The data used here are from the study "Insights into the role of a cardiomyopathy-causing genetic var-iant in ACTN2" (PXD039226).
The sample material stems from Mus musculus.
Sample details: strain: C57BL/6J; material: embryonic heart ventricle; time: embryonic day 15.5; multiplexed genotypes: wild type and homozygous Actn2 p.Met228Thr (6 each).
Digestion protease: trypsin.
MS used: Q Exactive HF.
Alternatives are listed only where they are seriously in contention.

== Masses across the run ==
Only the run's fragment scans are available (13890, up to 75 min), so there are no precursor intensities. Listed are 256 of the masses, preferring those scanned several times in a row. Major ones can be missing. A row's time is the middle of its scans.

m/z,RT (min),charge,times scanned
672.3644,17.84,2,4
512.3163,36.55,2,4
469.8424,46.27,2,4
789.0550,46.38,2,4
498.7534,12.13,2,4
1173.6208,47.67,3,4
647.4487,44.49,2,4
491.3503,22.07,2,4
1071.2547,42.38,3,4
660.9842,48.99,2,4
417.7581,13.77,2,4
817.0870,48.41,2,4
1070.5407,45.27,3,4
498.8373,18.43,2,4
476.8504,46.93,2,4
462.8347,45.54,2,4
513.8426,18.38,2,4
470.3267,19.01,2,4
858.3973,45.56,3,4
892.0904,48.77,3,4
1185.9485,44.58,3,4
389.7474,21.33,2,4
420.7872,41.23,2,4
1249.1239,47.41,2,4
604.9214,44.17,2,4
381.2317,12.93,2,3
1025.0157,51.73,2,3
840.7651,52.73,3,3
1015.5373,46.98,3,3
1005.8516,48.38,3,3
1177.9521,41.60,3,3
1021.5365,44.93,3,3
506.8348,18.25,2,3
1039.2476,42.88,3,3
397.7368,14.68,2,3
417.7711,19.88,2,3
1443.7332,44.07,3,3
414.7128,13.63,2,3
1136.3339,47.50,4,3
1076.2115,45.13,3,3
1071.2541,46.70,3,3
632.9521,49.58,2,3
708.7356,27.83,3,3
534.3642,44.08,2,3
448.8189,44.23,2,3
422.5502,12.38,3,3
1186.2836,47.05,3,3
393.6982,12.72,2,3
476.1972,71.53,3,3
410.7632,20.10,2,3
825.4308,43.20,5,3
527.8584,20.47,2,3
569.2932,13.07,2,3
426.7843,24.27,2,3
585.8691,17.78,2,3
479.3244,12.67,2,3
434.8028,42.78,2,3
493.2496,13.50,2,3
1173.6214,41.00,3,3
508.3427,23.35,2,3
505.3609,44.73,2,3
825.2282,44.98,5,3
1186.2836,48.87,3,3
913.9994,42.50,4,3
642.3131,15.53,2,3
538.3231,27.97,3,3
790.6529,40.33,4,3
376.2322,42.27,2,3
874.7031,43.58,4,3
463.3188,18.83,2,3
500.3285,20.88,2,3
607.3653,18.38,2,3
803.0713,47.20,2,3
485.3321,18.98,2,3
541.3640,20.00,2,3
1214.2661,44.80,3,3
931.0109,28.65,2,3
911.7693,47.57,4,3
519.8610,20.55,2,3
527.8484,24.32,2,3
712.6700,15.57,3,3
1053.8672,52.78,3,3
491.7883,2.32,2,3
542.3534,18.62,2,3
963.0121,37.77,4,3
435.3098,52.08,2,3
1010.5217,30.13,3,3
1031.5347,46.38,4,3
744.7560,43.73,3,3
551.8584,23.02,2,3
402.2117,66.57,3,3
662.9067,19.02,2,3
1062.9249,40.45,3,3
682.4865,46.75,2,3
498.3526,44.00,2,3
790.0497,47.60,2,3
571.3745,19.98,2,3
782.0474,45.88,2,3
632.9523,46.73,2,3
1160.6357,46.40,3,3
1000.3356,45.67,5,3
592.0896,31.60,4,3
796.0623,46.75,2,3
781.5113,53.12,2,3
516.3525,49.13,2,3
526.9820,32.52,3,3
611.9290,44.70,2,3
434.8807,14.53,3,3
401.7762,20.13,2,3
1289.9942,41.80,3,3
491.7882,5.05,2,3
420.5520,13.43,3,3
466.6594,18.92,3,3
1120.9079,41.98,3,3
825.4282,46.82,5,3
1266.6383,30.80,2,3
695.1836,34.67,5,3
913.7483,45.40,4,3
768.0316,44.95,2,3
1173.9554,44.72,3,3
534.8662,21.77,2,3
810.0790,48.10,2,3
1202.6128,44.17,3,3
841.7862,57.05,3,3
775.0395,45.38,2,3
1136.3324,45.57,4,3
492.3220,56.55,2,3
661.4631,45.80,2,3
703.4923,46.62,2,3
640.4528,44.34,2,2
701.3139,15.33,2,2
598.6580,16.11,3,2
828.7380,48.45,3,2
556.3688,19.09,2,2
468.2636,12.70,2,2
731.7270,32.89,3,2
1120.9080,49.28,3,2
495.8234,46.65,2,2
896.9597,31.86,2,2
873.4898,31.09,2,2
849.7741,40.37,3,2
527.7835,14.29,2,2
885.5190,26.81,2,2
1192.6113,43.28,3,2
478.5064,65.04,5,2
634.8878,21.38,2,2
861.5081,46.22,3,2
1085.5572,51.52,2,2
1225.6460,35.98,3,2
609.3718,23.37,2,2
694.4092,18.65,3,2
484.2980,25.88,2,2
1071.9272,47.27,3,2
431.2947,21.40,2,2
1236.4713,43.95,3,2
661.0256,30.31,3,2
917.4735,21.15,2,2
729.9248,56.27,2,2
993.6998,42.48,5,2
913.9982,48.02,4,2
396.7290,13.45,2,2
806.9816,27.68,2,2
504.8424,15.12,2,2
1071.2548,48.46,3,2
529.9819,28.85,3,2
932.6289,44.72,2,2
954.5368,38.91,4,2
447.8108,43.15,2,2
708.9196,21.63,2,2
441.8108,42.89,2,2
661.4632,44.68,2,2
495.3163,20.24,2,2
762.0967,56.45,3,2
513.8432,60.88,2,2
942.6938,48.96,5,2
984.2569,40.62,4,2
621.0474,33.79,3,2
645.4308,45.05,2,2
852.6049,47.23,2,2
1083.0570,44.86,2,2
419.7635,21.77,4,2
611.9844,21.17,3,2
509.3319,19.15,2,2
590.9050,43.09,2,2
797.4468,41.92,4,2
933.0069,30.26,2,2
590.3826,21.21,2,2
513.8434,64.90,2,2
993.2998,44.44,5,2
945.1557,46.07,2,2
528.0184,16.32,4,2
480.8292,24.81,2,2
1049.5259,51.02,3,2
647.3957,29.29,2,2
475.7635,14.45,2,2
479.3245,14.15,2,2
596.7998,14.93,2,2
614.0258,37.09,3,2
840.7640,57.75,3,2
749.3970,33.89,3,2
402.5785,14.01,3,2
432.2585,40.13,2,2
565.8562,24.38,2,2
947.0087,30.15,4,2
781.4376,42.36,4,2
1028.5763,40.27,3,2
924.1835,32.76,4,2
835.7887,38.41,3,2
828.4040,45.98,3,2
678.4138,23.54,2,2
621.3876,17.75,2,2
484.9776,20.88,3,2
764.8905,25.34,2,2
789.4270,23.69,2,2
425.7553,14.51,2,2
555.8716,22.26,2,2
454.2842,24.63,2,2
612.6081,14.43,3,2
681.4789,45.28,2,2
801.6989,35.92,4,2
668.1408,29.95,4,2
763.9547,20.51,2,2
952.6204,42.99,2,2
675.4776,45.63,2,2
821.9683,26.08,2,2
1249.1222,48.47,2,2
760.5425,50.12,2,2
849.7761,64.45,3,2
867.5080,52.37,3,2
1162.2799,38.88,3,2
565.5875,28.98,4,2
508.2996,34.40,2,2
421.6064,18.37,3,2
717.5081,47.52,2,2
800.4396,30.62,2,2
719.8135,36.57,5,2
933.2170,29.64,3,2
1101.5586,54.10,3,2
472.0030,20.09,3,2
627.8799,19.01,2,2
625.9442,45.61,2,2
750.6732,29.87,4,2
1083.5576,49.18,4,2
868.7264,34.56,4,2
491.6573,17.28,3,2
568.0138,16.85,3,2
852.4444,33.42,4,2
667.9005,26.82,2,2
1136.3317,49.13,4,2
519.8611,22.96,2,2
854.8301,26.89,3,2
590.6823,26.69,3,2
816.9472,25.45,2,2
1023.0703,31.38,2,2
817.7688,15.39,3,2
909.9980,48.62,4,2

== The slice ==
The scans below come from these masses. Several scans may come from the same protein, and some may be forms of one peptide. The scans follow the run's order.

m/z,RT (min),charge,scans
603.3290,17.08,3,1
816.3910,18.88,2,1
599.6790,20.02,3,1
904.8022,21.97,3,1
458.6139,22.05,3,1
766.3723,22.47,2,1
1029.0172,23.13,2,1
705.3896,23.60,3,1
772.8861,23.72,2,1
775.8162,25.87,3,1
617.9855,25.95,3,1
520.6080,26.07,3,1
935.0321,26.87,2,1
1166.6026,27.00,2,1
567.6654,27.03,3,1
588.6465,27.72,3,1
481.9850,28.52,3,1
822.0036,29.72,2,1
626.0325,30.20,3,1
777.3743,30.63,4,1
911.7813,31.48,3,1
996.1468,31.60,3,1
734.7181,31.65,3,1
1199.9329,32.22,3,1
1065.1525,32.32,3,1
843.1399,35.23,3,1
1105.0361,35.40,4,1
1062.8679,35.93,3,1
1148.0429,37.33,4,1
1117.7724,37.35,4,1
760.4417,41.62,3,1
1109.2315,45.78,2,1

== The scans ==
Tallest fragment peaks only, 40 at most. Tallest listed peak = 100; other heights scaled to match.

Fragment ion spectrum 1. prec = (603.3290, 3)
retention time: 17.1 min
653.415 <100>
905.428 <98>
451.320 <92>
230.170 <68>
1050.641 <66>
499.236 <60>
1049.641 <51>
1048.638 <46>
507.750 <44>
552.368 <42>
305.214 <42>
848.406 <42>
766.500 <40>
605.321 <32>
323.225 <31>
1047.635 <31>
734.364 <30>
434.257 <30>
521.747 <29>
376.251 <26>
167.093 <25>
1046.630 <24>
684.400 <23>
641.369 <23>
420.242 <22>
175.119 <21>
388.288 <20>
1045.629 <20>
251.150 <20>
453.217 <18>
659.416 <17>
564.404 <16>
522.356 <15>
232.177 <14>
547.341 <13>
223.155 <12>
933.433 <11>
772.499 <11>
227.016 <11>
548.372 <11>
Shortlist:
1. [TMTpro]-DGQENGHITTK[TMTpro] (confidence 99%)
Source protein: Cation-independent mannose-6-phosphate receptor (Igf2r, Q07113)
Assignments:
whole tag	305.214
b1	420.242
y1	451.320
b7++	521.747
y2	552.368
b3	605.321
y3	653.415
b4	734.364
y4	766.500
b5	848.406
b6	905.428

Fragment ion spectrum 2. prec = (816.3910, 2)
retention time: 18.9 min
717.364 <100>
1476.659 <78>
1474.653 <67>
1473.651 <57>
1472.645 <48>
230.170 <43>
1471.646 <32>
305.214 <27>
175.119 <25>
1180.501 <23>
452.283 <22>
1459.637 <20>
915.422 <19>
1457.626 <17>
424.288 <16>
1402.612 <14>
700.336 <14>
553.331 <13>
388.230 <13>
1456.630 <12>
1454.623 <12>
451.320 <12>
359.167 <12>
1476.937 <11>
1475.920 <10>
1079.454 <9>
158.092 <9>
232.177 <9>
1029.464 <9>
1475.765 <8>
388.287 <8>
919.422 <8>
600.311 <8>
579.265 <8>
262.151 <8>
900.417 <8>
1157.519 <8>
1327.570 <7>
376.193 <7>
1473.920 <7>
Shortlist:
1. [TMTpro]-FTC[Carbamidomethyl]SDNQVNSR (confidence 99%)
Source protein: Cation-independent mannose-6-phosphate receptor (Igf2r, Q07113)
Assignments:
y1-NH3	158.092
y1	175.119
y2	262.151
whole tag	305.214
y3-NH3	359.167
y3	376.193
a1	424.288
b1	452.283
b2	553.331
y6-NH3	700.336
y6	717.364
b5	915.422
y8	919.422
b6	1029.464
y9	1079.454
b7	1157.519
y10	1180.501

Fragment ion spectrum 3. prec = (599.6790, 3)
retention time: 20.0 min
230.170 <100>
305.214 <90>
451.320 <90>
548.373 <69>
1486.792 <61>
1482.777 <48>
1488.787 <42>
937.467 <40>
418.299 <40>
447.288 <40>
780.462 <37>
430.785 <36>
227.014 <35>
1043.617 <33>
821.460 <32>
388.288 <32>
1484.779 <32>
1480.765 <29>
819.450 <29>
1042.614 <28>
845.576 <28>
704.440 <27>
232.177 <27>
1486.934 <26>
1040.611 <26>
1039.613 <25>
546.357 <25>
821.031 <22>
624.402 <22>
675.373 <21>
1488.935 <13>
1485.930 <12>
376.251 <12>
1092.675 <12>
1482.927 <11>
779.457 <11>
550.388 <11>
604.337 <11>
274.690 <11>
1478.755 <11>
Shortlist:
1. [TMTpro]-GNQAFDVGRPK[TMTpro] (confidence 99%)
Source protein: Cation-independent mannose-6-phosphate receptor (Igf2r, Q07113)
Assignments:
y2++	274.690
whole tag	305.214
y5++	430.785
y1	451.320
y2	548.373
b3	604.337
b4	675.373
b6	937.467

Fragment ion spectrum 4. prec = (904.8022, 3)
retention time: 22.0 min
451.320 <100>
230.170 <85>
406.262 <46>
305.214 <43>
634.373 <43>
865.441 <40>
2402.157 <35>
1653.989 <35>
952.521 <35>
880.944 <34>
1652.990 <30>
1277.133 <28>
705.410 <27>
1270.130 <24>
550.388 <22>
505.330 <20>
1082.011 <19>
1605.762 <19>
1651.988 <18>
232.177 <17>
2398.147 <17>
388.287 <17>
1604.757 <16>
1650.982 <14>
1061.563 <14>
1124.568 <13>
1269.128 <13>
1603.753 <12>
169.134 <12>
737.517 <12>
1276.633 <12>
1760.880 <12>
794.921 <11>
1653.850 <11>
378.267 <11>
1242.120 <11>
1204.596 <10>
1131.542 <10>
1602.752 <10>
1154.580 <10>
Shortlist:
1. [TMTpro]-TVEAC[Carbamidomethyl]PVIREEGDNC[Carbamidomethyl]QVK[TMTpro] (confidence 99%)
Source protein: Cation-independent mannose-6-phosphate receptor (Igf2r, Q07113)
Assignments:
whole tag	305.214
a1	378.267
b1	406.262
y1	451.320
b2	505.330
y2	550.388
b3	634.373
b4	705.410
b11++	794.921
b5	865.441
b13++	880.944
y5	952.521
b7	1061.563
b16++	1082.011
y7	1124.568
b17++	1131.542
b13	1760.880

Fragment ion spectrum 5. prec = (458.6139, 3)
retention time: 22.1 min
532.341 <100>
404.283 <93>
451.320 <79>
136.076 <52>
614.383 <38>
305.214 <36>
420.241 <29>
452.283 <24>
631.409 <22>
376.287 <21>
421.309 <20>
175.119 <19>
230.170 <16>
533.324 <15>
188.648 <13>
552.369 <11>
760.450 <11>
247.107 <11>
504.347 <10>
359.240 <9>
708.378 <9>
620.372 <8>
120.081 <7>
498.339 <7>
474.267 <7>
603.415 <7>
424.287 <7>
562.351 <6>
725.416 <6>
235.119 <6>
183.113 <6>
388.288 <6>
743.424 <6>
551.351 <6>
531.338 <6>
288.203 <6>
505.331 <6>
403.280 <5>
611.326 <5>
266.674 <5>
Shortlist:
1. [TMTpro]-FVSSPTK[TMTpro] (confidence 98%)
Source protein: Cation-independent mannose-6-phosphate receptor (Igf2r, Q07113)
Assignments:
immonium F	120.081
whole tag	305.214
a1	424.287
y1	451.320
b1	452.283
b2	551.351
y2	552.369
b3-H2O	620.372
y3-H2O	631.409
b4	725.416
Another precursor seems to contribute: [TMTpro]-DLMPHDLAR [z=3] - y1 175.119, y3 359.240, y4 474.267, b2 533.324, y5 611.326, y6 708.378

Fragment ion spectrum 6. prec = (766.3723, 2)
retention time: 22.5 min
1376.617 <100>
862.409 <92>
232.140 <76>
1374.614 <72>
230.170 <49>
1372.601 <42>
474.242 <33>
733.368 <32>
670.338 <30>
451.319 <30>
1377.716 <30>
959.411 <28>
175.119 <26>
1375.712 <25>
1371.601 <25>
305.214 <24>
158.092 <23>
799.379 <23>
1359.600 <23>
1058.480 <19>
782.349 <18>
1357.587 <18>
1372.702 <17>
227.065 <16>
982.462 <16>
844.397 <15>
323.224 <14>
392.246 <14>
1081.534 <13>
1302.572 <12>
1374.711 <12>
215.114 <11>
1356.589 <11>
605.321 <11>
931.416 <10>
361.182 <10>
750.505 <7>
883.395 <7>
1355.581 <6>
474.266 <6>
Shortlist:
1. [TMTpro]-SYDEC[Carbamidomethyl]VLEGR (confidence 99%)
Source protein: Cation-independent mannose-6-phosphate receptor (Igf2r, Q07113)
Assignments:
y1-NH3	158.092
y1	175.119
y2-NH3	215.114
y2	232.140
whole tag	305.214
y3	361.182
b1	392.246
y4	474.266
b3	670.338
y6	733.368
b4	799.379
y7-H2O	844.397
y7	862.409
a5	931.416
b5	959.411
b6	1058.480

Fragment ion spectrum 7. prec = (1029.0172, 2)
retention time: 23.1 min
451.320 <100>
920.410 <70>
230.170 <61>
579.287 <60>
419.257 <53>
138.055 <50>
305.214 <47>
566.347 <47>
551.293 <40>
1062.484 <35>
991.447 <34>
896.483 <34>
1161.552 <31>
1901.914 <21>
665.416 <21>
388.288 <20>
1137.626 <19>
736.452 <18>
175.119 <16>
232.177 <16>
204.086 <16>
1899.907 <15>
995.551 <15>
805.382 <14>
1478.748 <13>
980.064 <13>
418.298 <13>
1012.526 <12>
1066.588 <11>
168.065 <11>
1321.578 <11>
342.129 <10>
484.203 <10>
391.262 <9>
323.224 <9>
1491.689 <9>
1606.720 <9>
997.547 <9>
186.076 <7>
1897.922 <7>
Shortlist:
1. [TMTpro]-NC[Carbamidomethyl]PEDAAVC[Carbamidomethyl]AVDK[TMTpro] (confidence 99%)
Source protein: Cation-independent mannose-6-phosphate receptor (Igf2r, Q07113)
Assignments:
whole tag	305.214
int. PED	342.129
a1	391.262
b1	419.257
y1	451.320
int. PEDAA	484.203
a2	551.293
y2	566.347
b2	579.287
y3	665.416
y4	736.452
b4	805.382
y5	896.483
b5	920.410
b6	991.447
y6	995.551
b7	1062.484
y7	1066.588
y8	1137.626
b8	1161.552
b9	1321.578
y11	1478.748
b11	1491.689
b12	1606.720

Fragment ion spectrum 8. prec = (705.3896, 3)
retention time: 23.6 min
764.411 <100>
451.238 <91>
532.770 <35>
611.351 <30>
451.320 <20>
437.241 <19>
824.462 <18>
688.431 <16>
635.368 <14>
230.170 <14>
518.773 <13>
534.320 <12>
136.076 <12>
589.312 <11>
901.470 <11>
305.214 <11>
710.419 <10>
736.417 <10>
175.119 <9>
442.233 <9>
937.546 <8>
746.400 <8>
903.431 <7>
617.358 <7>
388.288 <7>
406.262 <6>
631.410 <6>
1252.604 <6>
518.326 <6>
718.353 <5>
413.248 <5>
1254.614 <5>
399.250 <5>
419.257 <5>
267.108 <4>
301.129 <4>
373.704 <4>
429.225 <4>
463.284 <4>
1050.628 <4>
Shortlist:
1. [TMTpro]-TGATEHYLINVC[Carbamidomethyl]K[TMTpro] (confidence 99%)
Source protein: Cation-independent mannose-6-phosphate receptor (Igf2r, Q07113)
Assignments:
immonium Y	136.076
int. EH	267.108
int. HY	301.129
whole tag	305.214
b1	406.262
b6-H2O++	442.233
b6++	451.238
y1	451.320
b2	463.284
b7++	532.770
b3	534.320
b8++	589.312
y2	611.351
b4-H2O	617.358
b4	635.368
y3	710.419
a5	736.417
b5-H2O	746.400
b5	764.411
y4	824.462
b6	901.470
y5	937.546
y6	1050.628

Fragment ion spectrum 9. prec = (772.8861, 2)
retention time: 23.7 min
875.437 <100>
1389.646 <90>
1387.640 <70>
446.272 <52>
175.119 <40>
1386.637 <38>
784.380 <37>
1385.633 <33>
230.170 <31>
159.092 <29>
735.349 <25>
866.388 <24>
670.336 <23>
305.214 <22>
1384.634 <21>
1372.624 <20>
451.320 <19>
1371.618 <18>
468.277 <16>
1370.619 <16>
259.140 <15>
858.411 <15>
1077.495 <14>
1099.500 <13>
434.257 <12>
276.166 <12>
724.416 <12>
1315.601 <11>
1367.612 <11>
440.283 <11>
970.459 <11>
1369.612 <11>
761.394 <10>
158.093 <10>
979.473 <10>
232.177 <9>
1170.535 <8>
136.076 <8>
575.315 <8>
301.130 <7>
Shortlist:
1. [TMTpro]-YSDNWEAVTR (confidence 99%)
Source protein: Cation-independent mannose-6-phosphate receptor (Igf2r, Q07113)
Assignments:
immonium Y	136.076
y1-NH3	158.093
immonium W	159.092
y1	175.119
y2-NH3	259.140
y2	276.166
int. NW	301.130
whole tag	305.214
a1	440.283
y4	446.272
b1	468.277
y5	575.315
b3	670.336
y6	761.394
b4	784.380
y7-NH3	858.411
y7	875.437
b5	970.459
y9	1077.495
b6	1099.500
b7	1170.535

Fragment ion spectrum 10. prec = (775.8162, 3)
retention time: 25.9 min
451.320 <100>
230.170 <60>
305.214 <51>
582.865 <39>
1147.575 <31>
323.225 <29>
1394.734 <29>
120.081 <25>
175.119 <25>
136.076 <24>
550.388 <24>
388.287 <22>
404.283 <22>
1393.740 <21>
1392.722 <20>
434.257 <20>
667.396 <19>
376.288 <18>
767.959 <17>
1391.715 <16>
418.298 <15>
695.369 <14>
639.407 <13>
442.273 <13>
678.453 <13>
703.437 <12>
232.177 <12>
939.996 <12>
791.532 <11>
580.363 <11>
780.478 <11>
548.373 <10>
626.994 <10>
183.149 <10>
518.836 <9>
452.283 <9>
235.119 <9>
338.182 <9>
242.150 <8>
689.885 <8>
Shortlist:
1. [TMTpro]-K[TMTpro]VEAQLQELQVK[TMTpro] (confidence 98%)
Source protein: Myosin-9 (Myh9, Q8VDD5)
Assignments:
whole tag	305.214
y1	451.320
b4++	518.836
y2	550.388
b5++	582.865
b6++	639.407
y3	678.453
b7++	703.437
b8++	767.959
y4	791.532

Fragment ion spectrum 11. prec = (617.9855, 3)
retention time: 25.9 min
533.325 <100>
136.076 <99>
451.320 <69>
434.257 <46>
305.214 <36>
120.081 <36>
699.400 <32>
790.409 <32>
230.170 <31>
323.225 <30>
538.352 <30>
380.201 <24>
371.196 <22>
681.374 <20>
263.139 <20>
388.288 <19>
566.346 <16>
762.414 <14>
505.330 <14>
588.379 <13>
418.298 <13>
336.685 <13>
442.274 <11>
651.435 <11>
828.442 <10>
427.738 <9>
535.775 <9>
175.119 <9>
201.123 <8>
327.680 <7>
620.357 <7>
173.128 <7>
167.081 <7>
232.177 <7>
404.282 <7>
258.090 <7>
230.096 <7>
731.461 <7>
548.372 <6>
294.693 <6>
Shortlist:
1. [TMTpro]-EVPC[Carbamidomethyl]YAFDDK[TMTpro] (confidence 99%)
Source protein: Cation-independent mannose-6-phosphate receptor (Igf2r, Q07113)
Assignments:
immonium F	120.081
immonium Y	136.076
int. PC[Carbamidomethyl]-CO	230.096
int. PC[Carbamidomethyl]	258.090
whole tag	305.214
b1	434.257
y1	451.320
a2	505.330
b2	533.325
y2	566.346
y3	681.374
a4	762.414
b4	790.409
y4	828.442

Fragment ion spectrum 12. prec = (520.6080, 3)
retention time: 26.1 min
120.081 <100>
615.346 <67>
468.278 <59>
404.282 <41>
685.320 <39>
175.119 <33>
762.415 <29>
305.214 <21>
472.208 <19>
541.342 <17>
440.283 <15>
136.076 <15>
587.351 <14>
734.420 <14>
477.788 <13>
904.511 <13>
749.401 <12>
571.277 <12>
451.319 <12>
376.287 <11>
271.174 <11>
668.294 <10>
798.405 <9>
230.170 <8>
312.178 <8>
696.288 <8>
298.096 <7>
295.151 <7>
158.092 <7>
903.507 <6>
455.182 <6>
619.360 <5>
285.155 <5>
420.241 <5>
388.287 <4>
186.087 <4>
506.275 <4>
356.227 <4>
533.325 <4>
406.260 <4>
Shortlist:
1. [TMTpro]-YFFINVC[Carbamidomethyl]HR (confidence 99%)
Source protein: Cation-independent mannose-6-phosphate receptor (Igf2r, Q07113)
Assignments:
immonium F	120.081
immonium Y	136.076
y1-NH3	158.092
y1	175.119
y2-NH3	295.151
int. C[Carbamidomethyl]H	298.096
whole tag	305.214
y2	312.178
a1	440.283
y3-NH3	455.182
b1	468.278
y3	472.208
y4	571.277
a2	587.351
b2	615.346
y5-NH3	668.294
y5	685.320
a3	734.420
b3	762.415
y6	798.405

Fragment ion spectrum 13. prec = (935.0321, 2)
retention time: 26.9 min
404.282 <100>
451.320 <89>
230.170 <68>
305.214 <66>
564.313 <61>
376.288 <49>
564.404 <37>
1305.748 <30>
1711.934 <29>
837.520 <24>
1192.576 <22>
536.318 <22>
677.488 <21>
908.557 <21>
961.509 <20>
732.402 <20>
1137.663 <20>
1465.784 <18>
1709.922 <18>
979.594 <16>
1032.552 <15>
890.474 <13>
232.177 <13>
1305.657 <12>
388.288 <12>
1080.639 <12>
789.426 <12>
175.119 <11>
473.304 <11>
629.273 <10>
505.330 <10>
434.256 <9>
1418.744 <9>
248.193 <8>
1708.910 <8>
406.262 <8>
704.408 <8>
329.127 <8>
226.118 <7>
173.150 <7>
Shortlist:
1. [TMTpro]-VC[Carbamidomethyl]PAGTAAC[Carbamidomethyl]LLK[TMTpro] (confidence 99%)
Source protein: Cation-independent mannose-6-phosphate receptor (Igf2r, Q07113)
Assignments:
int. PAG	226.118
whole tag	305.214
int. C[Carbamidomethyl]PA	329.127
a1	376.288
b1	404.282
y1	451.320
a2	536.318
b2	564.313
y2	564.404
y3	677.488
a4	704.408
b4	732.402
b5	789.426
y4	837.520
b6	890.474
y5	908.557
b7	961.509
y6	979.594
b8	1032.552
y7	1080.639
y8	1137.663
b9	1192.576
b10	1305.657
y10	1305.748
b11	1418.744
y11	1465.784

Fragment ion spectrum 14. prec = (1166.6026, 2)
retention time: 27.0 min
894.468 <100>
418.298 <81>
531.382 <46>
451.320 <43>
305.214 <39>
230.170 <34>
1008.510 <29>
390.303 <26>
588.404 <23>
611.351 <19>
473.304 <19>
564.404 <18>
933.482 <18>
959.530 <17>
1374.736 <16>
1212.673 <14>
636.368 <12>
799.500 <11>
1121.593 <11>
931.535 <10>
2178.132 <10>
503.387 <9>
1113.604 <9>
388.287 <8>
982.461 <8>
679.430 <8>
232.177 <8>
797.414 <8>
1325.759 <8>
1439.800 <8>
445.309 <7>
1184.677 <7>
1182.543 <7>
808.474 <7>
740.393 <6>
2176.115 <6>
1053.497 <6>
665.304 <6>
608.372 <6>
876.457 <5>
Shortlist:
1. [TMTpro]-PAYGC[Carbamidomethyl]EAETQIEDIK[TMTpro] (confidence 99%)
Source protein: Cation-independent mannose-6-phosphate receptor (Igf2r, Q07113)
Assignments:
whole tag	305.214
a2	445.309
y1	451.320
b2	473.304
y2	564.404
a3	608.372
b3	636.368
y3	679.430
y10++	740.393
y4	808.474
b6	982.461
b7	1053.497
b8	1182.543

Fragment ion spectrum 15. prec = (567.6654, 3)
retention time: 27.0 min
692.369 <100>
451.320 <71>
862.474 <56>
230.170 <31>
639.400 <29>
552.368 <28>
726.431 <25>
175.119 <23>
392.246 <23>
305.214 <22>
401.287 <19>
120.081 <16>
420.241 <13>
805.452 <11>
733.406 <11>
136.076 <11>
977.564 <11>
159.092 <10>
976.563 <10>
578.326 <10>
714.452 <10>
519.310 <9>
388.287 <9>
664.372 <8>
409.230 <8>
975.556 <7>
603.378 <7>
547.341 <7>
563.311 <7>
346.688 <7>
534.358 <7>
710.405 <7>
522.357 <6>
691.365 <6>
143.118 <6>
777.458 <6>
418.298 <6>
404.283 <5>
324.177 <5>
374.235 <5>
Shortlist:
1. [TMTpro]-SWNLGLSSTK[TMTpro] (confidence 99%)
Source protein: Cation-independent mannose-6-phosphate receptor (Igf2r, Q07113)
Assignments:
immonium W	159.092
whole tag	305.214
b1	392.246
y1	451.320
y2-H2O	534.358
y2	552.368
b2	578.326
y3	639.400
a3	664.372
b3	692.369
y4	726.431
a4	777.458
b4	805.452
b5	862.474
b6	975.556

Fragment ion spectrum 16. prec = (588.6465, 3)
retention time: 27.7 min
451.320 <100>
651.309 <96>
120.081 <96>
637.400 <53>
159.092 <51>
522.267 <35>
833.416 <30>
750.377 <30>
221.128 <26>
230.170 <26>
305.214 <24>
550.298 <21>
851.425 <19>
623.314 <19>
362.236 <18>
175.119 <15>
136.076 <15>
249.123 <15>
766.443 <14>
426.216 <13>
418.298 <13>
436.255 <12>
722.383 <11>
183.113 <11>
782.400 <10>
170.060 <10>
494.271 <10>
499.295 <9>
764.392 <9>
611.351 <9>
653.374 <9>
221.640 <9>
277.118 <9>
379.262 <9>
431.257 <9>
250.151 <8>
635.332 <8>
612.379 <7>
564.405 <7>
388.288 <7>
Shortlist:
1. [TMTpro]-GC[Carbamidomethyl]EVTFEWK[TMTpro] (confidence 99%)
Source protein: Cation-independent mannose-6-phosphate receptor (Igf2r, Q07113)
Assignments:
immonium F	120.081
immonium W	159.092
int. TF-CO	221.128
int. TF	249.123
int. FE	277.118
whole tag	305.214
b1	362.236
y1	451.320
a2	494.271
b2	522.267
a3	623.314
y2	637.400
b3	651.309
a4	722.383
b4	750.377
y3	766.443
b5-H2O	833.416
b5	851.425

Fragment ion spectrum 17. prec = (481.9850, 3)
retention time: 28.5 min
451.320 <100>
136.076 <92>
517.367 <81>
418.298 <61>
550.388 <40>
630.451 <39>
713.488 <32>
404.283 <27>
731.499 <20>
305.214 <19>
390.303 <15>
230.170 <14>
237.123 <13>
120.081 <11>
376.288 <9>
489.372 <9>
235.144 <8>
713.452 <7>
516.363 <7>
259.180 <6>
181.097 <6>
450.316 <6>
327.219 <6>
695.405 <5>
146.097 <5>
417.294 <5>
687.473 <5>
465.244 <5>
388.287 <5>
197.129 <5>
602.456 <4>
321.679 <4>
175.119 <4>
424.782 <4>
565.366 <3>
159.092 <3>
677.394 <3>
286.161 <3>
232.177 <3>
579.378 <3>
Shortlist:
1. [TMTpro]-LVLTYVK[TMTpro] (confidence 99%)
Source protein: Cation-independent mannose-6-phosphate receptor (Igf2r, Q07113)
Assignments:
immonium Y	136.076
whole tag	305.214
a1	390.303
b1	418.298
y1	451.320
a2	489.372
b2	517.367
y2	550.388
a3	602.456
b3	630.451
y3	713.452
b4-H2O	713.488
b4	731.499

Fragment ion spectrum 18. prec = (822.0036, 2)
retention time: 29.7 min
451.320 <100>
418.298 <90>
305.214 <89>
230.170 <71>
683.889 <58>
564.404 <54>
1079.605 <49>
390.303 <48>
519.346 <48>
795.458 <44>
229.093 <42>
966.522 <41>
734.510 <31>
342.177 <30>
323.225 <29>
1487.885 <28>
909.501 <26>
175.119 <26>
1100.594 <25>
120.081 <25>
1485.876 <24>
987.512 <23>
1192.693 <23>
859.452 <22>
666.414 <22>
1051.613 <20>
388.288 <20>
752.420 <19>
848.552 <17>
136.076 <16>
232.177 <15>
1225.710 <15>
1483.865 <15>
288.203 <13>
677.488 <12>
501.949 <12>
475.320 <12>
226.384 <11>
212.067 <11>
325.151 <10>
Shortlist:
1. [TMTpro]-LTFENGLLK[TMTpro] (confidence 99%)
Source protein: Cation-independent mannose-6-phosphate receptor (Igf2r, Q07113)
Assignments:
immonium F	120.081
whole tag	305.214
a1	390.303
b1	418.298
y1	451.320
b2	519.346
y2	564.404
b3	666.414
y3	677.488
y4	734.510
b4	795.458
y5	848.552
b5	909.501
b6	966.522
a7	1051.613
b7	1079.605
b8	1192.693
y8	1225.710

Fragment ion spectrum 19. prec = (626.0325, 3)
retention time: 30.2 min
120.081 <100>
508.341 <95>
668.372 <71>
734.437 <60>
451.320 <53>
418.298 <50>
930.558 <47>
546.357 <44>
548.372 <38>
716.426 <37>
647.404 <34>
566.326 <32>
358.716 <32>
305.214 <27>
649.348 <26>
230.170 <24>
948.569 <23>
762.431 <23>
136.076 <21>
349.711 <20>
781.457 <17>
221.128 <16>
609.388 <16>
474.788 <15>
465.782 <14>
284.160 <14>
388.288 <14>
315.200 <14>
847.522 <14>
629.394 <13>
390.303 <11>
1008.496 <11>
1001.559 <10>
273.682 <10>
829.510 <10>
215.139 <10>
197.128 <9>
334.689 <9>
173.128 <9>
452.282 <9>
Shortlist:
1. [TMTpro]-IQTSITFLC[Carbamidomethyl]GK[TMTpro] (confidence 99%)
Source protein: Cation-independent mannose-6-phosphate receptor (Igf2r, Q07113)
Assignments:
immonium F	120.081
int. IT-H2O	197.128
int. IT	215.139
whole tag	305.214
y3++	334.689
a1	390.303
b1	418.298
y1	451.320
y2	508.341
b2	546.357
b3-H2O	629.394
b3	647.404
y3	668.372
b4-H2O	716.426
b4	734.437
y4	781.457
b5-H2O	829.510
b5	847.522
b6-H2O	930.558
b6	948.569

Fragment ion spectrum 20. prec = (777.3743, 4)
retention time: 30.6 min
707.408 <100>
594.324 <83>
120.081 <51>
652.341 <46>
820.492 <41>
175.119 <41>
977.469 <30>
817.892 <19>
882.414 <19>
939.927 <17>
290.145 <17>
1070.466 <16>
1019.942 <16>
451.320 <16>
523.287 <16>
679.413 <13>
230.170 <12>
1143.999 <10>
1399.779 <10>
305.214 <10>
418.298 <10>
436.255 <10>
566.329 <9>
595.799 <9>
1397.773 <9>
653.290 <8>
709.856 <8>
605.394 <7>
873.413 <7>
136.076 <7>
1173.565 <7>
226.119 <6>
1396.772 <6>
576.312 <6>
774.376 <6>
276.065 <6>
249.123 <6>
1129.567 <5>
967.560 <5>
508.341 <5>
Shortlist:
1. [TMTpro]-MSAIIFTC[Carbamidomethyl]DESEDIGRPQVFSEDR (confidence 99%)
Source protein: Cation-independent mannose-6-phosphate receptor (Igf2r, Q07113)
Assignments:
immonium F	120.081
y1	175.119
int. PQ	226.119
int. FT	249.123
int. C[Carbamidomethyl]D	276.065
y2	290.145
whole tag	305.214
b1	436.255
b2	523.287
a3	566.329
b3-H2O	576.312
b3	594.324
y10++	595.799
y11++	652.341
y5	653.290
a4	679.413
b4	707.408
y12++	709.856
y13++	774.376
y14++	817.892
b5	820.492
y15-H2O++	873.413
y15++	882.414
y16++	939.927
b6	967.560
y8	977.469
y17++	1019.942
y18++	1070.466
y19++	1143.999
y10-NH3	1173.565

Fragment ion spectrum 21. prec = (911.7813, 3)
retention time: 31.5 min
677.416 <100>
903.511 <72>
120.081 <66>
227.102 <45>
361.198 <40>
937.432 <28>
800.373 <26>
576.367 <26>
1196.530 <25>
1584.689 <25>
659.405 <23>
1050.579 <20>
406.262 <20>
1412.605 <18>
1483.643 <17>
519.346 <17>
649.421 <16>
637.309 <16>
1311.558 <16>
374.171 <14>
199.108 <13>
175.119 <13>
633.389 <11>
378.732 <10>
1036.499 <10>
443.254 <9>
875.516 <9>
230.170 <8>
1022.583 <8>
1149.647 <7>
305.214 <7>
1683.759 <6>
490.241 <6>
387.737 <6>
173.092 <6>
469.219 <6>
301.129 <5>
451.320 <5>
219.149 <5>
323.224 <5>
Shortlist:
1. [TMTpro]-TLGTPEFVTATDC[Carbamidomethyl]VHYFEWR (confidence 99%)
Source protein: Cation-independent mannose-6-phosphate receptor (Igf2r, Q07113)
Assignments:
immonium F	120.081
int. TA	173.092
y1	175.119
int. TP	199.108
int. PE	227.102
int. HY	301.129
whole tag	305.214
y2	361.198
int. PEF	374.171
b1	406.262
y6++	469.219
y3	490.241
b2	519.346
b3	576.367
y4	637.309
a4	649.421
b4-H2O	659.405
b4	677.416
y5	800.373
a6	875.516
b6	903.511
y6	937.432
a7	1022.583
y7	1036.499
b7	1050.579
b8	1149.647
y8	1196.530
y9	1311.558
y10	1412.605
y11	1483.643
y12	1584.689
y13	1683.759

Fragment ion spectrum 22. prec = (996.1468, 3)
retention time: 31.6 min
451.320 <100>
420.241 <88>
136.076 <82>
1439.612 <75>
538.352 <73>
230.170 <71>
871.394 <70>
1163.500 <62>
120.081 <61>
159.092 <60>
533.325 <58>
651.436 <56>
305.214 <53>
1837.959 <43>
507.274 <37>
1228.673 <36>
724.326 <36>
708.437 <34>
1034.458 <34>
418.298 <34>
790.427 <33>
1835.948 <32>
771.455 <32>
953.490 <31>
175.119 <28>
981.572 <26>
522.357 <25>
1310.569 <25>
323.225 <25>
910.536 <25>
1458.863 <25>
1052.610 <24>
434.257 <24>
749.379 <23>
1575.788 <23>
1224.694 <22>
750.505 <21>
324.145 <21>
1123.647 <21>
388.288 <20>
Shortlist:
1. [TMTpro]-SDGC[Carbamidomethyl]FYEFEWHTAAAC[Carbamidomethyl]VLSK[TMTpro] (confidence 99%)
Source protein: Cation-independent mannose-6-phosphate receptor (Igf2r, Q07113)
Assignments:
immonium F	120.081
immonium Y	136.076
immonium W	159.092
whole tag	305.214
int. WH	324.145
y1	451.320
b2	507.274
y2	538.352
y3	651.436
b4	724.326
y4	750.505
b5	871.394
y5	910.536
y6	981.572
b6	1034.458
y7	1052.610
y8	1123.647
b7	1163.500
y9	1224.694
b8	1310.569
b9	1439.612

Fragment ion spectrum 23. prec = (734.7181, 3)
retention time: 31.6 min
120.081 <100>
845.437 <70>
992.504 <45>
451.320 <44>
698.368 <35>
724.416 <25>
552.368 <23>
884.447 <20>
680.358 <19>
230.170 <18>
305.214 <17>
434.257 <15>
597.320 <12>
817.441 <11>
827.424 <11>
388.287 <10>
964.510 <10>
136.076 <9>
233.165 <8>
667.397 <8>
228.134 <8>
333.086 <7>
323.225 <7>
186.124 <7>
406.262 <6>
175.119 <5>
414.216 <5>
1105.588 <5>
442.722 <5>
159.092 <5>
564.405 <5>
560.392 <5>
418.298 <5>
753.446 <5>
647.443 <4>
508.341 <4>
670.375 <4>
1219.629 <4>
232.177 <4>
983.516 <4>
Shortlist:
1. [TMTpro]-EYTFFINVC[Carbamidomethyl]GDTK[TMTpro] (confidence 99%)
Source protein: Cation-independent mannose-6-phosphate receptor (Igf2r, Q07113)
Assignments:
immonium F	120.081
immonium Y	136.076
int. IN	228.134
whole tag	305.214
int. C[Carbamidomethyl]GD	333.086
a1	406.262
b1	434.257
y1	451.320
y2	552.368
b2	597.320
y3	667.397
a3	670.375
b3-H2O	680.358
b3	698.368
y4	724.416
a4	817.441
b4-H2O	827.424
b4	845.437
y5	884.447
a5	964.510
y6	983.516
b5	992.504
b6	1105.588
b7	1219.629

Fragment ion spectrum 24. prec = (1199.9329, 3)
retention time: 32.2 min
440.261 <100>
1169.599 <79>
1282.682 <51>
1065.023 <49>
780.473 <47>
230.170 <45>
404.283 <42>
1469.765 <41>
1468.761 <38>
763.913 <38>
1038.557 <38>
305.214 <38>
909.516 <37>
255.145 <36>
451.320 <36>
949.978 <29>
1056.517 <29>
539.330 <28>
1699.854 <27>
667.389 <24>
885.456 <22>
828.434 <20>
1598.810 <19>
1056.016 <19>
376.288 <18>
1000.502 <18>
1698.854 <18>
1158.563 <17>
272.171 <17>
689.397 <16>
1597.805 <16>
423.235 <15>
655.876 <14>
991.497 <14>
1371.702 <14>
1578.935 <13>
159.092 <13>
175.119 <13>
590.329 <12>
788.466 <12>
Shortlist:
1. [TMTpro]-VSK[TMTpro]EEETDENETEWLMEEIQVPAPR picked at isotope +1 (confidence 90%)
Source protein: Cation-independent mannose-6-phosphate receptor (Igf2r, Q07113)
Assignments:
immonium W	159.092
y1	175.119
y2-NH3	255.145
y2	272.171
whole tag	305.214
a1	376.288
b1	404.283
y4-NH3	423.235
y4	440.261
y5	539.330
b6++	655.876
y6	667.389
b8++	763.913
y7	780.473
b9++	828.434
b10++	885.456
y8	909.516
b11++	949.978
b12-H2O++	991.497
b12++	1000.502
y9	1038.557
b13-H2O++	1056.016
b13-NH3++	1056.517
b13++	1065.023
y10	1169.599
y11	1282.682
y12	1468.761
y12 13C	1469.765
y13	1597.805
y13 13C	1598.810
y14	1698.854
y14 13C	1699.854

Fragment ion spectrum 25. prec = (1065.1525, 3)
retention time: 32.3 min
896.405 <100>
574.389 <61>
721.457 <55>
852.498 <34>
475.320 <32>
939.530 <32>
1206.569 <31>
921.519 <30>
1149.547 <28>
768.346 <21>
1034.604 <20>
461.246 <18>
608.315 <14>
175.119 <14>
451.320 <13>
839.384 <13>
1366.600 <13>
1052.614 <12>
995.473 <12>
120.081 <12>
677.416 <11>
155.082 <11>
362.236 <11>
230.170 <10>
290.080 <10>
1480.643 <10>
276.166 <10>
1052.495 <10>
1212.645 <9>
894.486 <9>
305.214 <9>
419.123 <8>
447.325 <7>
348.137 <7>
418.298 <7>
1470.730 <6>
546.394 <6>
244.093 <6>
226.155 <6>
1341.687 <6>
Shortlist:
1. [TMTpro]-GLVFMSIC[Carbamidomethyl]EENENC[Carbamidomethyl]GPGVGAC[Carbamidomethyl]FGQTR (confidence 99%)
Source protein: Cation-independent mannose-6-phosphate receptor (Igf2r, Q07113)
Assignments:
immonium F	120.081
int. GP	155.082
y1	175.119
int. EN	244.093
y2	276.166
int. C[Carbamidomethyl]E	290.080
whole tag	305.214
b1	362.236
int. C[Carbamidomethyl]EE	419.123
a2	447.325
y4	461.246
b2	475.320
a3	546.394
b3	574.389
y5	608.315
b4	721.457
y6	768.346
y7	839.384
b5	852.498
y8	896.405
b6-H2O	921.519
b6	939.530
y9	995.473
b7-H2O	1034.604
y10	1052.495
b7	1052.614
y11	1149.547
y12	1206.569
b8	1212.645
b9	1341.687
y13	1366.600
b10	1470.730
y14	1480.643

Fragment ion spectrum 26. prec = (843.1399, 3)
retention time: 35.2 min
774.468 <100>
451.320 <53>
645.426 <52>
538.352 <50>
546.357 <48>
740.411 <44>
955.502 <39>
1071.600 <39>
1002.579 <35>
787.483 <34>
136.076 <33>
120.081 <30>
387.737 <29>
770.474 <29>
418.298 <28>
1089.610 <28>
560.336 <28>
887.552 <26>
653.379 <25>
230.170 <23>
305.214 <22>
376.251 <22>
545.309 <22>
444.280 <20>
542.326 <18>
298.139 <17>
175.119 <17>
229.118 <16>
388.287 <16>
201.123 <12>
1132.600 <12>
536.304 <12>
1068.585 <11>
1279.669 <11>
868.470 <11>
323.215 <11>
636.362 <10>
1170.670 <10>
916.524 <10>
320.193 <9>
Shortlist:
1. [TMTpro]-LQVELDSVTGLLSQSDSK[TMTpro] (confidence 99%)
Source protein: Myosin-9 (Myh9, Q8VDD5)
Assignments:
int. VT	201.123
int. VE	229.118
whole tag	305.214
b1	418.298
y1	451.320
y2	538.352
b2	546.357
b3	645.426
y3	653.379
y4	740.411
b4	774.468
y5	868.470
b5	887.552
y6	955.502
b6	1002.579
y7	1068.585
b7-H2O	1071.600
b7	1089.610
b8-H2O	1170.670

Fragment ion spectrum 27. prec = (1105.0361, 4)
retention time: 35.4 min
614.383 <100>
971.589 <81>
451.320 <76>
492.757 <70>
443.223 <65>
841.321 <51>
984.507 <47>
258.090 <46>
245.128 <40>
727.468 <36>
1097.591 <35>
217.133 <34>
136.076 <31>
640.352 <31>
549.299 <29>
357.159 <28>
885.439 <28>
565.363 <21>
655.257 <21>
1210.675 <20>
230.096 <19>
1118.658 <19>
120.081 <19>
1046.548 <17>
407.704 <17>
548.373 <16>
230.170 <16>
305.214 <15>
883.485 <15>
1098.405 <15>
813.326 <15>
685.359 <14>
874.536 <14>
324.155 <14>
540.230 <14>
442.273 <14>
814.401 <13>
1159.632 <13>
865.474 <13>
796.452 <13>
Shortlist:
1. [TMTpro]-HQDEAVILSYVNGDPC[Carbamidomethyl]PPETDDGEPC[Carbamidomethyl]VFPFIYK[TMTpro] (confidence 90%)
Source protein: Cation-independent mannose-6-phosphate receptor (Igf2r, Q07113)
Assignments:
immonium F	120.081
immonium Y	136.076
int. FP-CO	217.133
int. PC[Carbamidomethyl]-CO	230.096
int. FP	245.128
int. PC[Carbamidomethyl]	258.090
whole tag	305.214
int. PPE	324.155
int. PC[Carbamidomethyl]V	357.159
b4++	407.704
b1	442.273
b5++	443.223
y1	451.320
b6++	492.757
int. PPETD	540.230
b7++	549.299
y2	614.383
b9-H2O++	640.352
int. PPETDD	655.257
b3	685.359
y3	727.468
b4	814.401
y4	874.536
b5	885.439
y5	971.589
b6	984.507
b7	1097.591
y6	1118.658
b8	1210.675

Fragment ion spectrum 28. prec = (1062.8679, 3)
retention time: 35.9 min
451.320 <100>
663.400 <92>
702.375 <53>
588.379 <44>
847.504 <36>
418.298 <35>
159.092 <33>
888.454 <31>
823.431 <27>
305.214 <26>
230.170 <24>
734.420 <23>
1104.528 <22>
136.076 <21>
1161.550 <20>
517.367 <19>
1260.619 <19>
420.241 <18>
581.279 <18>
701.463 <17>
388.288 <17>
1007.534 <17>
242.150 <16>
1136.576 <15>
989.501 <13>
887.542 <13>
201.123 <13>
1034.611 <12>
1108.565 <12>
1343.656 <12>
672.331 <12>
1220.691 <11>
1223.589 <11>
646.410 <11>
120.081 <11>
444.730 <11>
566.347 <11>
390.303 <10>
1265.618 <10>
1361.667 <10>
Shortlist:
1. [TMTpro]-DGPQWTDGVTVLQYVDGDLC[Carbamidomethyl]PDK[TMTpro] (confidence 99%)
Source protein: Cation-independent mannose-6-phosphate receptor (Igf2r, Q07113)
Assignments:
immonium Y	136.076
immonium W	159.092
int. VT	201.123
int. LQ	242.150
whole tag	305.214
b1	420.241
y1	451.320
y2	566.347
y3	663.400
b4	702.375
y4	823.431
b5	888.454
b6	989.501
b7	1104.528
y7	1108.565
b8	1161.550
y8	1223.589
b9	1260.619
b10-H2O	1343.656
b10	1361.667

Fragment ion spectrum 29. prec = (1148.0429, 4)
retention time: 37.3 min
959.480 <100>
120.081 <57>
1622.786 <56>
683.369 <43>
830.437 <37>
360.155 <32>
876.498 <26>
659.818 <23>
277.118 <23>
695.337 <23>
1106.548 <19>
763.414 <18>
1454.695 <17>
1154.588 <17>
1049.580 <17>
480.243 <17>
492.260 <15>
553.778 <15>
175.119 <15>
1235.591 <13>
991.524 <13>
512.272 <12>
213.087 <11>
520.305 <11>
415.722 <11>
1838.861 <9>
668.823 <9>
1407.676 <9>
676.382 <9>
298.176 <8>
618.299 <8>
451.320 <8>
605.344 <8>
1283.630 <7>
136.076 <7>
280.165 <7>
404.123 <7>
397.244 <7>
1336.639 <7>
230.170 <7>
Shortlist:
1. [TMTpro]-NTYFEFETALAC[Carbamidomethyl]TPSLVDC[Carbamidomethyl]QVTDPAGNEYDLSALSMVR (confidence 99%)
Source protein: Cation-independent mannose-6-phosphate receptor (Igf2r, Q07113)
Assignments:
immonium F	120.081
immonium Y	136.076
y1	175.119
int. DP	213.087
int. FE	277.118
int. PSL-H2O	280.165
int. PSL	298.176
int. PSLV	397.244
int. DC[Carbamidomethyl]Q	404.123
y4	492.260
int. PSLVD	512.272
b2	520.305
y5	605.344
y6	676.382
b3	683.369
y7	763.414
b4	830.437
y8	876.498
b5	959.480
y9	991.524
b6	1106.548
y10	1154.588
b7	1235.591
y11	1283.630
b8	1336.639
b9	1407.676
y13	1454.695
y15	1622.786
y17	1838.861

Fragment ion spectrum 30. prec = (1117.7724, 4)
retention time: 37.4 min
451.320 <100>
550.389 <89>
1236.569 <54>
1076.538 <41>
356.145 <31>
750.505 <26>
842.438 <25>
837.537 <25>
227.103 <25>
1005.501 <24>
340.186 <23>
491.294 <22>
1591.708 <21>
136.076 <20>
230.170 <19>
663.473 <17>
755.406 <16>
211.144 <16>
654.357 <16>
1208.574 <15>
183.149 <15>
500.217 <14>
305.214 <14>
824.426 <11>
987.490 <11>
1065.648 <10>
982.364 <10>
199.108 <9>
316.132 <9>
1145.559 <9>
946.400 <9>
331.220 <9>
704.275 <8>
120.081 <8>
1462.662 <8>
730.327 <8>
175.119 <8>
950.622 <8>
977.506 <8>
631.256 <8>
Shortlist:
1. [TMTpro]-WYTSYAC[Carbamidomethyl]PEEPLEC[Carbamidomethyl]MVTDPSMMEQYDLSSLVK[TMTpro] (confidence 99%)
Source protein: Cation-independent mannose-6-phosphate receptor (Igf2r, Q07113)
Assignments:
immonium Y	136.076
int. PL-CO	183.149
int. PE-CO	199.108
int. PL	211.144
int. PE	227.103
whole tag	305.214
int. PSM	316.132
int. EPL	340.186
int. PEE	356.145
y1	451.320
b1	491.294
int. PLEC[Carbamidomethyl]	500.217
y2	550.389
int. PLEC[Carbamidomethyl]M	631.256
b2	654.357
y3	663.473
int. PSMMEQ	704.275
int. PLEC[Carbamidomethyl]MV	730.327
y4	750.505
b3	755.406
b4-H2O	824.426
y5	837.537
b4	842.438
y6	950.622
a5	977.506
b5-H2O	987.490
b5	1005.501
y7	1065.648
b6	1076.538
a7	1208.574
b7	1236.569
b9	1462.662
b10	1591.708

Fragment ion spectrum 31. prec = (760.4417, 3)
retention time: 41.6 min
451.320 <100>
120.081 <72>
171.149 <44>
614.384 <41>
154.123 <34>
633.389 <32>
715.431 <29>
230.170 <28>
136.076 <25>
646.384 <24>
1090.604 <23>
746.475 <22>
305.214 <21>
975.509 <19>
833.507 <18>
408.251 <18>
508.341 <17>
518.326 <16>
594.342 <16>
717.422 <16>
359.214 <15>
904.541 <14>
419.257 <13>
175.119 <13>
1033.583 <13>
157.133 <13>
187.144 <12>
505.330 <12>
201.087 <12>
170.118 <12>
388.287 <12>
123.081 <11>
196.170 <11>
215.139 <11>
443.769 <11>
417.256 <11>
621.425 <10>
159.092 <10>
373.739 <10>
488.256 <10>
Shortlist:
1. [TMTpro]-SLQLSAEGFLTLTYK[TMTpro] (confidence 99%)
Source protein: Cation-independent mannose-6-phosphate receptor (Igf2r, Q07113)
Assignments:
immonium F	120.081
immonium Y	136.076
int. LT-CO	187.144
int. AE	201.087
int. LT	215.139
whole tag	305.214
y1	451.320
b2	505.330
y2	614.384
b3	633.389
y3	715.431
b4	746.475
b5	833.507
b6	904.541
b7	1033.583
b8	1090.604
Another precursor seems to contribute: [TMTpro]-NVQAEEMVEFSSGLK[TMTpro] [z=3] - b2 518.326, y3 621.425, b3 646.384, b4 717.422, b6 975.509

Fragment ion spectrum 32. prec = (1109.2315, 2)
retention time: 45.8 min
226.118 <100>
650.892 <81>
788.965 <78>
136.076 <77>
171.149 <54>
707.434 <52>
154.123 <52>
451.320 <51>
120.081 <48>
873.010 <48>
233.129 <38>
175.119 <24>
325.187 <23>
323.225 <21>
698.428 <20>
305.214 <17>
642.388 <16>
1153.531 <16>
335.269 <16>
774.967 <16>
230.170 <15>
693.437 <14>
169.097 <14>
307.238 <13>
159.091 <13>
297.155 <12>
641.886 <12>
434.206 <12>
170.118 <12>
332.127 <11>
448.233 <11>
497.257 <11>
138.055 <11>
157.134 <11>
Shortlist: unassigned

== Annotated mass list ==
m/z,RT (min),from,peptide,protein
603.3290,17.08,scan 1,[TMTpro]-DGQENGHITTK[TMTpro],Igf2r
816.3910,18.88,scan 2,[TMTpro]-FTC[Carbamidomethyl]SDNQVNSR,Igf2r
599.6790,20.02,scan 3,[TMTpro]-GNQAFDVGRPK[TMTpro],Igf2r
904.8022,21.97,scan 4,[TMTpro]-TVEAC[Carbamidomethyl]PVIREEGDNC[Carbamidomethyl]QVK[TMTpro],Igf2r
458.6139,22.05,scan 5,[TMTpro]-FVSSPTK[TMTpro],Igf2r
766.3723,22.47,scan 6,[TMTpro]-SYDEC[Carbamidomethyl]VLEGR,Igf2r
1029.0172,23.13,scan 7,[TMTpro]-NC[Carbamidomethyl]PEDAAVC[Carbamidomethyl]AVDK[TMTpro],Igf2r
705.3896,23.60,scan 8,[TMTpro]-TGATEHYLINVC[Carbamidomethyl]K[TMTpro],Igf2r
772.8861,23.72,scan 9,[TMTpro]-YSDNWEAVTR,Igf2r
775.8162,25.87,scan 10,[TMTpro]-K[TMTpro]VEAQLQELQVK[TMTpro],Myh9
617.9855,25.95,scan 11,[TMTpro]-EVPC[Carbamidomethyl]YAFDDK[TMTpro],Igf2r
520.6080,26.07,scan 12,[TMTpro]-YFFINVC[Carbamidomethyl]HR,Igf2r
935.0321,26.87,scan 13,[TMTpro]-VC[Carbamidomethyl]PAGTAAC[Carbamidomethyl]LLK[TMTpro],Igf2r
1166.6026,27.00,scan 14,[TMTpro]-PAYGC[Carbamidomethyl]EAETQIEDIK[TMTpro],Igf2r
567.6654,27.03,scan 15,[TMTpro]-SWNLGLSSTK[TMTpro],Igf2r
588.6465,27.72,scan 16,[TMTpro]-GC[Carbamidomethyl]EVTFEWK[TMTpro],Igf2r
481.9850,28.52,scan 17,[TMTpro]-LVLTYVK[TMTpro],Igf2r
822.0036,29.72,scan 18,[TMTpro]-LTFENGLLK[TMTpro],Igf2r
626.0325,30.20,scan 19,[TMTpro]-IQTSITFLC[Carbamidomethyl]GK[TMTpro],Igf2r
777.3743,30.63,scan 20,[TMTpro]-MSAIIFTC[Carbamidomethyl]DESEDIGRPQVFSEDR,Igf2r
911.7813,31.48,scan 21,[TMTpro]-TLGTPEFVTATDC[Carbamidomethyl]VHYFEWR,Igf2r
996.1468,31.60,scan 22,[TMTpro]-SDGC[Carbamidomethyl]FYEFEWHTAAAC[Carbamidomethyl]VLSK[TMTpro],Igf2r
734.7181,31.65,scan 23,[TMTpro]-EYTFFINVC[Carbamidomethyl]GDTK[TMTpro],Igf2r
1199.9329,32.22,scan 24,[TMTpro]-VSK[TMTpro]EEETDENETEWLMEEIQVPAPR picked at isotope +1,Igf2r
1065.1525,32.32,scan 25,[TMTpro]-GLVFMSIC[Carbamidomethyl]EENENC[Carbamidomethyl]GPGVGAC[Carbamidomethyl]FGQTR,Igf2r
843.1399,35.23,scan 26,[TMTpro]-LQVELDSVTGLLSQSDSK[TMTpro],Myh9
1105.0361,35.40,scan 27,[TMTpro]-HQDEAVILSYVNGDPC[Carbamidomethyl]PPETDDGEPC[Carbamidomethyl]VFPFIYK[TMTpro],Igf2r
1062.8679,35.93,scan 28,[TMTpro]-DGPQWTDGVTVLQYVDGDLC[Carbamidomethyl]PDK[TMTpro],Igf2r
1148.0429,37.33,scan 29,[TMTpro]-NTYFEFETALAC[Carbamidomethyl]TPSLVDC[Carbamidomethyl]QVTDPAGNEYDLSALSMVR,Igf2r
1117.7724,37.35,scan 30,[TMTpro]-WYTSYAC[Carbamidomethyl]PEEPLEC[Carbamidomethyl]MVTDPSMMEQYDLSSLVK[TMTpro],Igf2r
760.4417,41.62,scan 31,[TMTpro]-SLQLSAEGFLTLTYK[TMTpro],Igf2r
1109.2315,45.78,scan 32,unassigned,-

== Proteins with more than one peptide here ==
- Scans 1, 2, 3, 4, 5, 6, 7, 8, 9, 11, 12, 13, 14, 15, 16, 17, 18, 19, 20, 21, 22, 23, 24, 25, 27, 28, 29, 30 and 31: 29 peptides of Cation-independent mannose-6-phosphate receptor (Igf2r, Q07113). These scans cover residues 121-151, 166-175, 222-244, 255-261, 353-365, 507-515, 524-536, 545-551, 596-615, 681-690, 747-778, 977-991, 1004-1018, 1059-1096, 1206-1223, 1295-1303, 1380-1402, 1435-1457, 1467-1477, 1539-1564, 1871-1903, 1906-1915, 1943-1975, 2346-2370 and 2374-2384 of its 2483 residues.
- Scans 10 and 26: 2 peptides of Myosin-9 (Myh9, Q8VDD5). These scans cover residues 1249-1260 and 1278-1295 of its 1960 residues.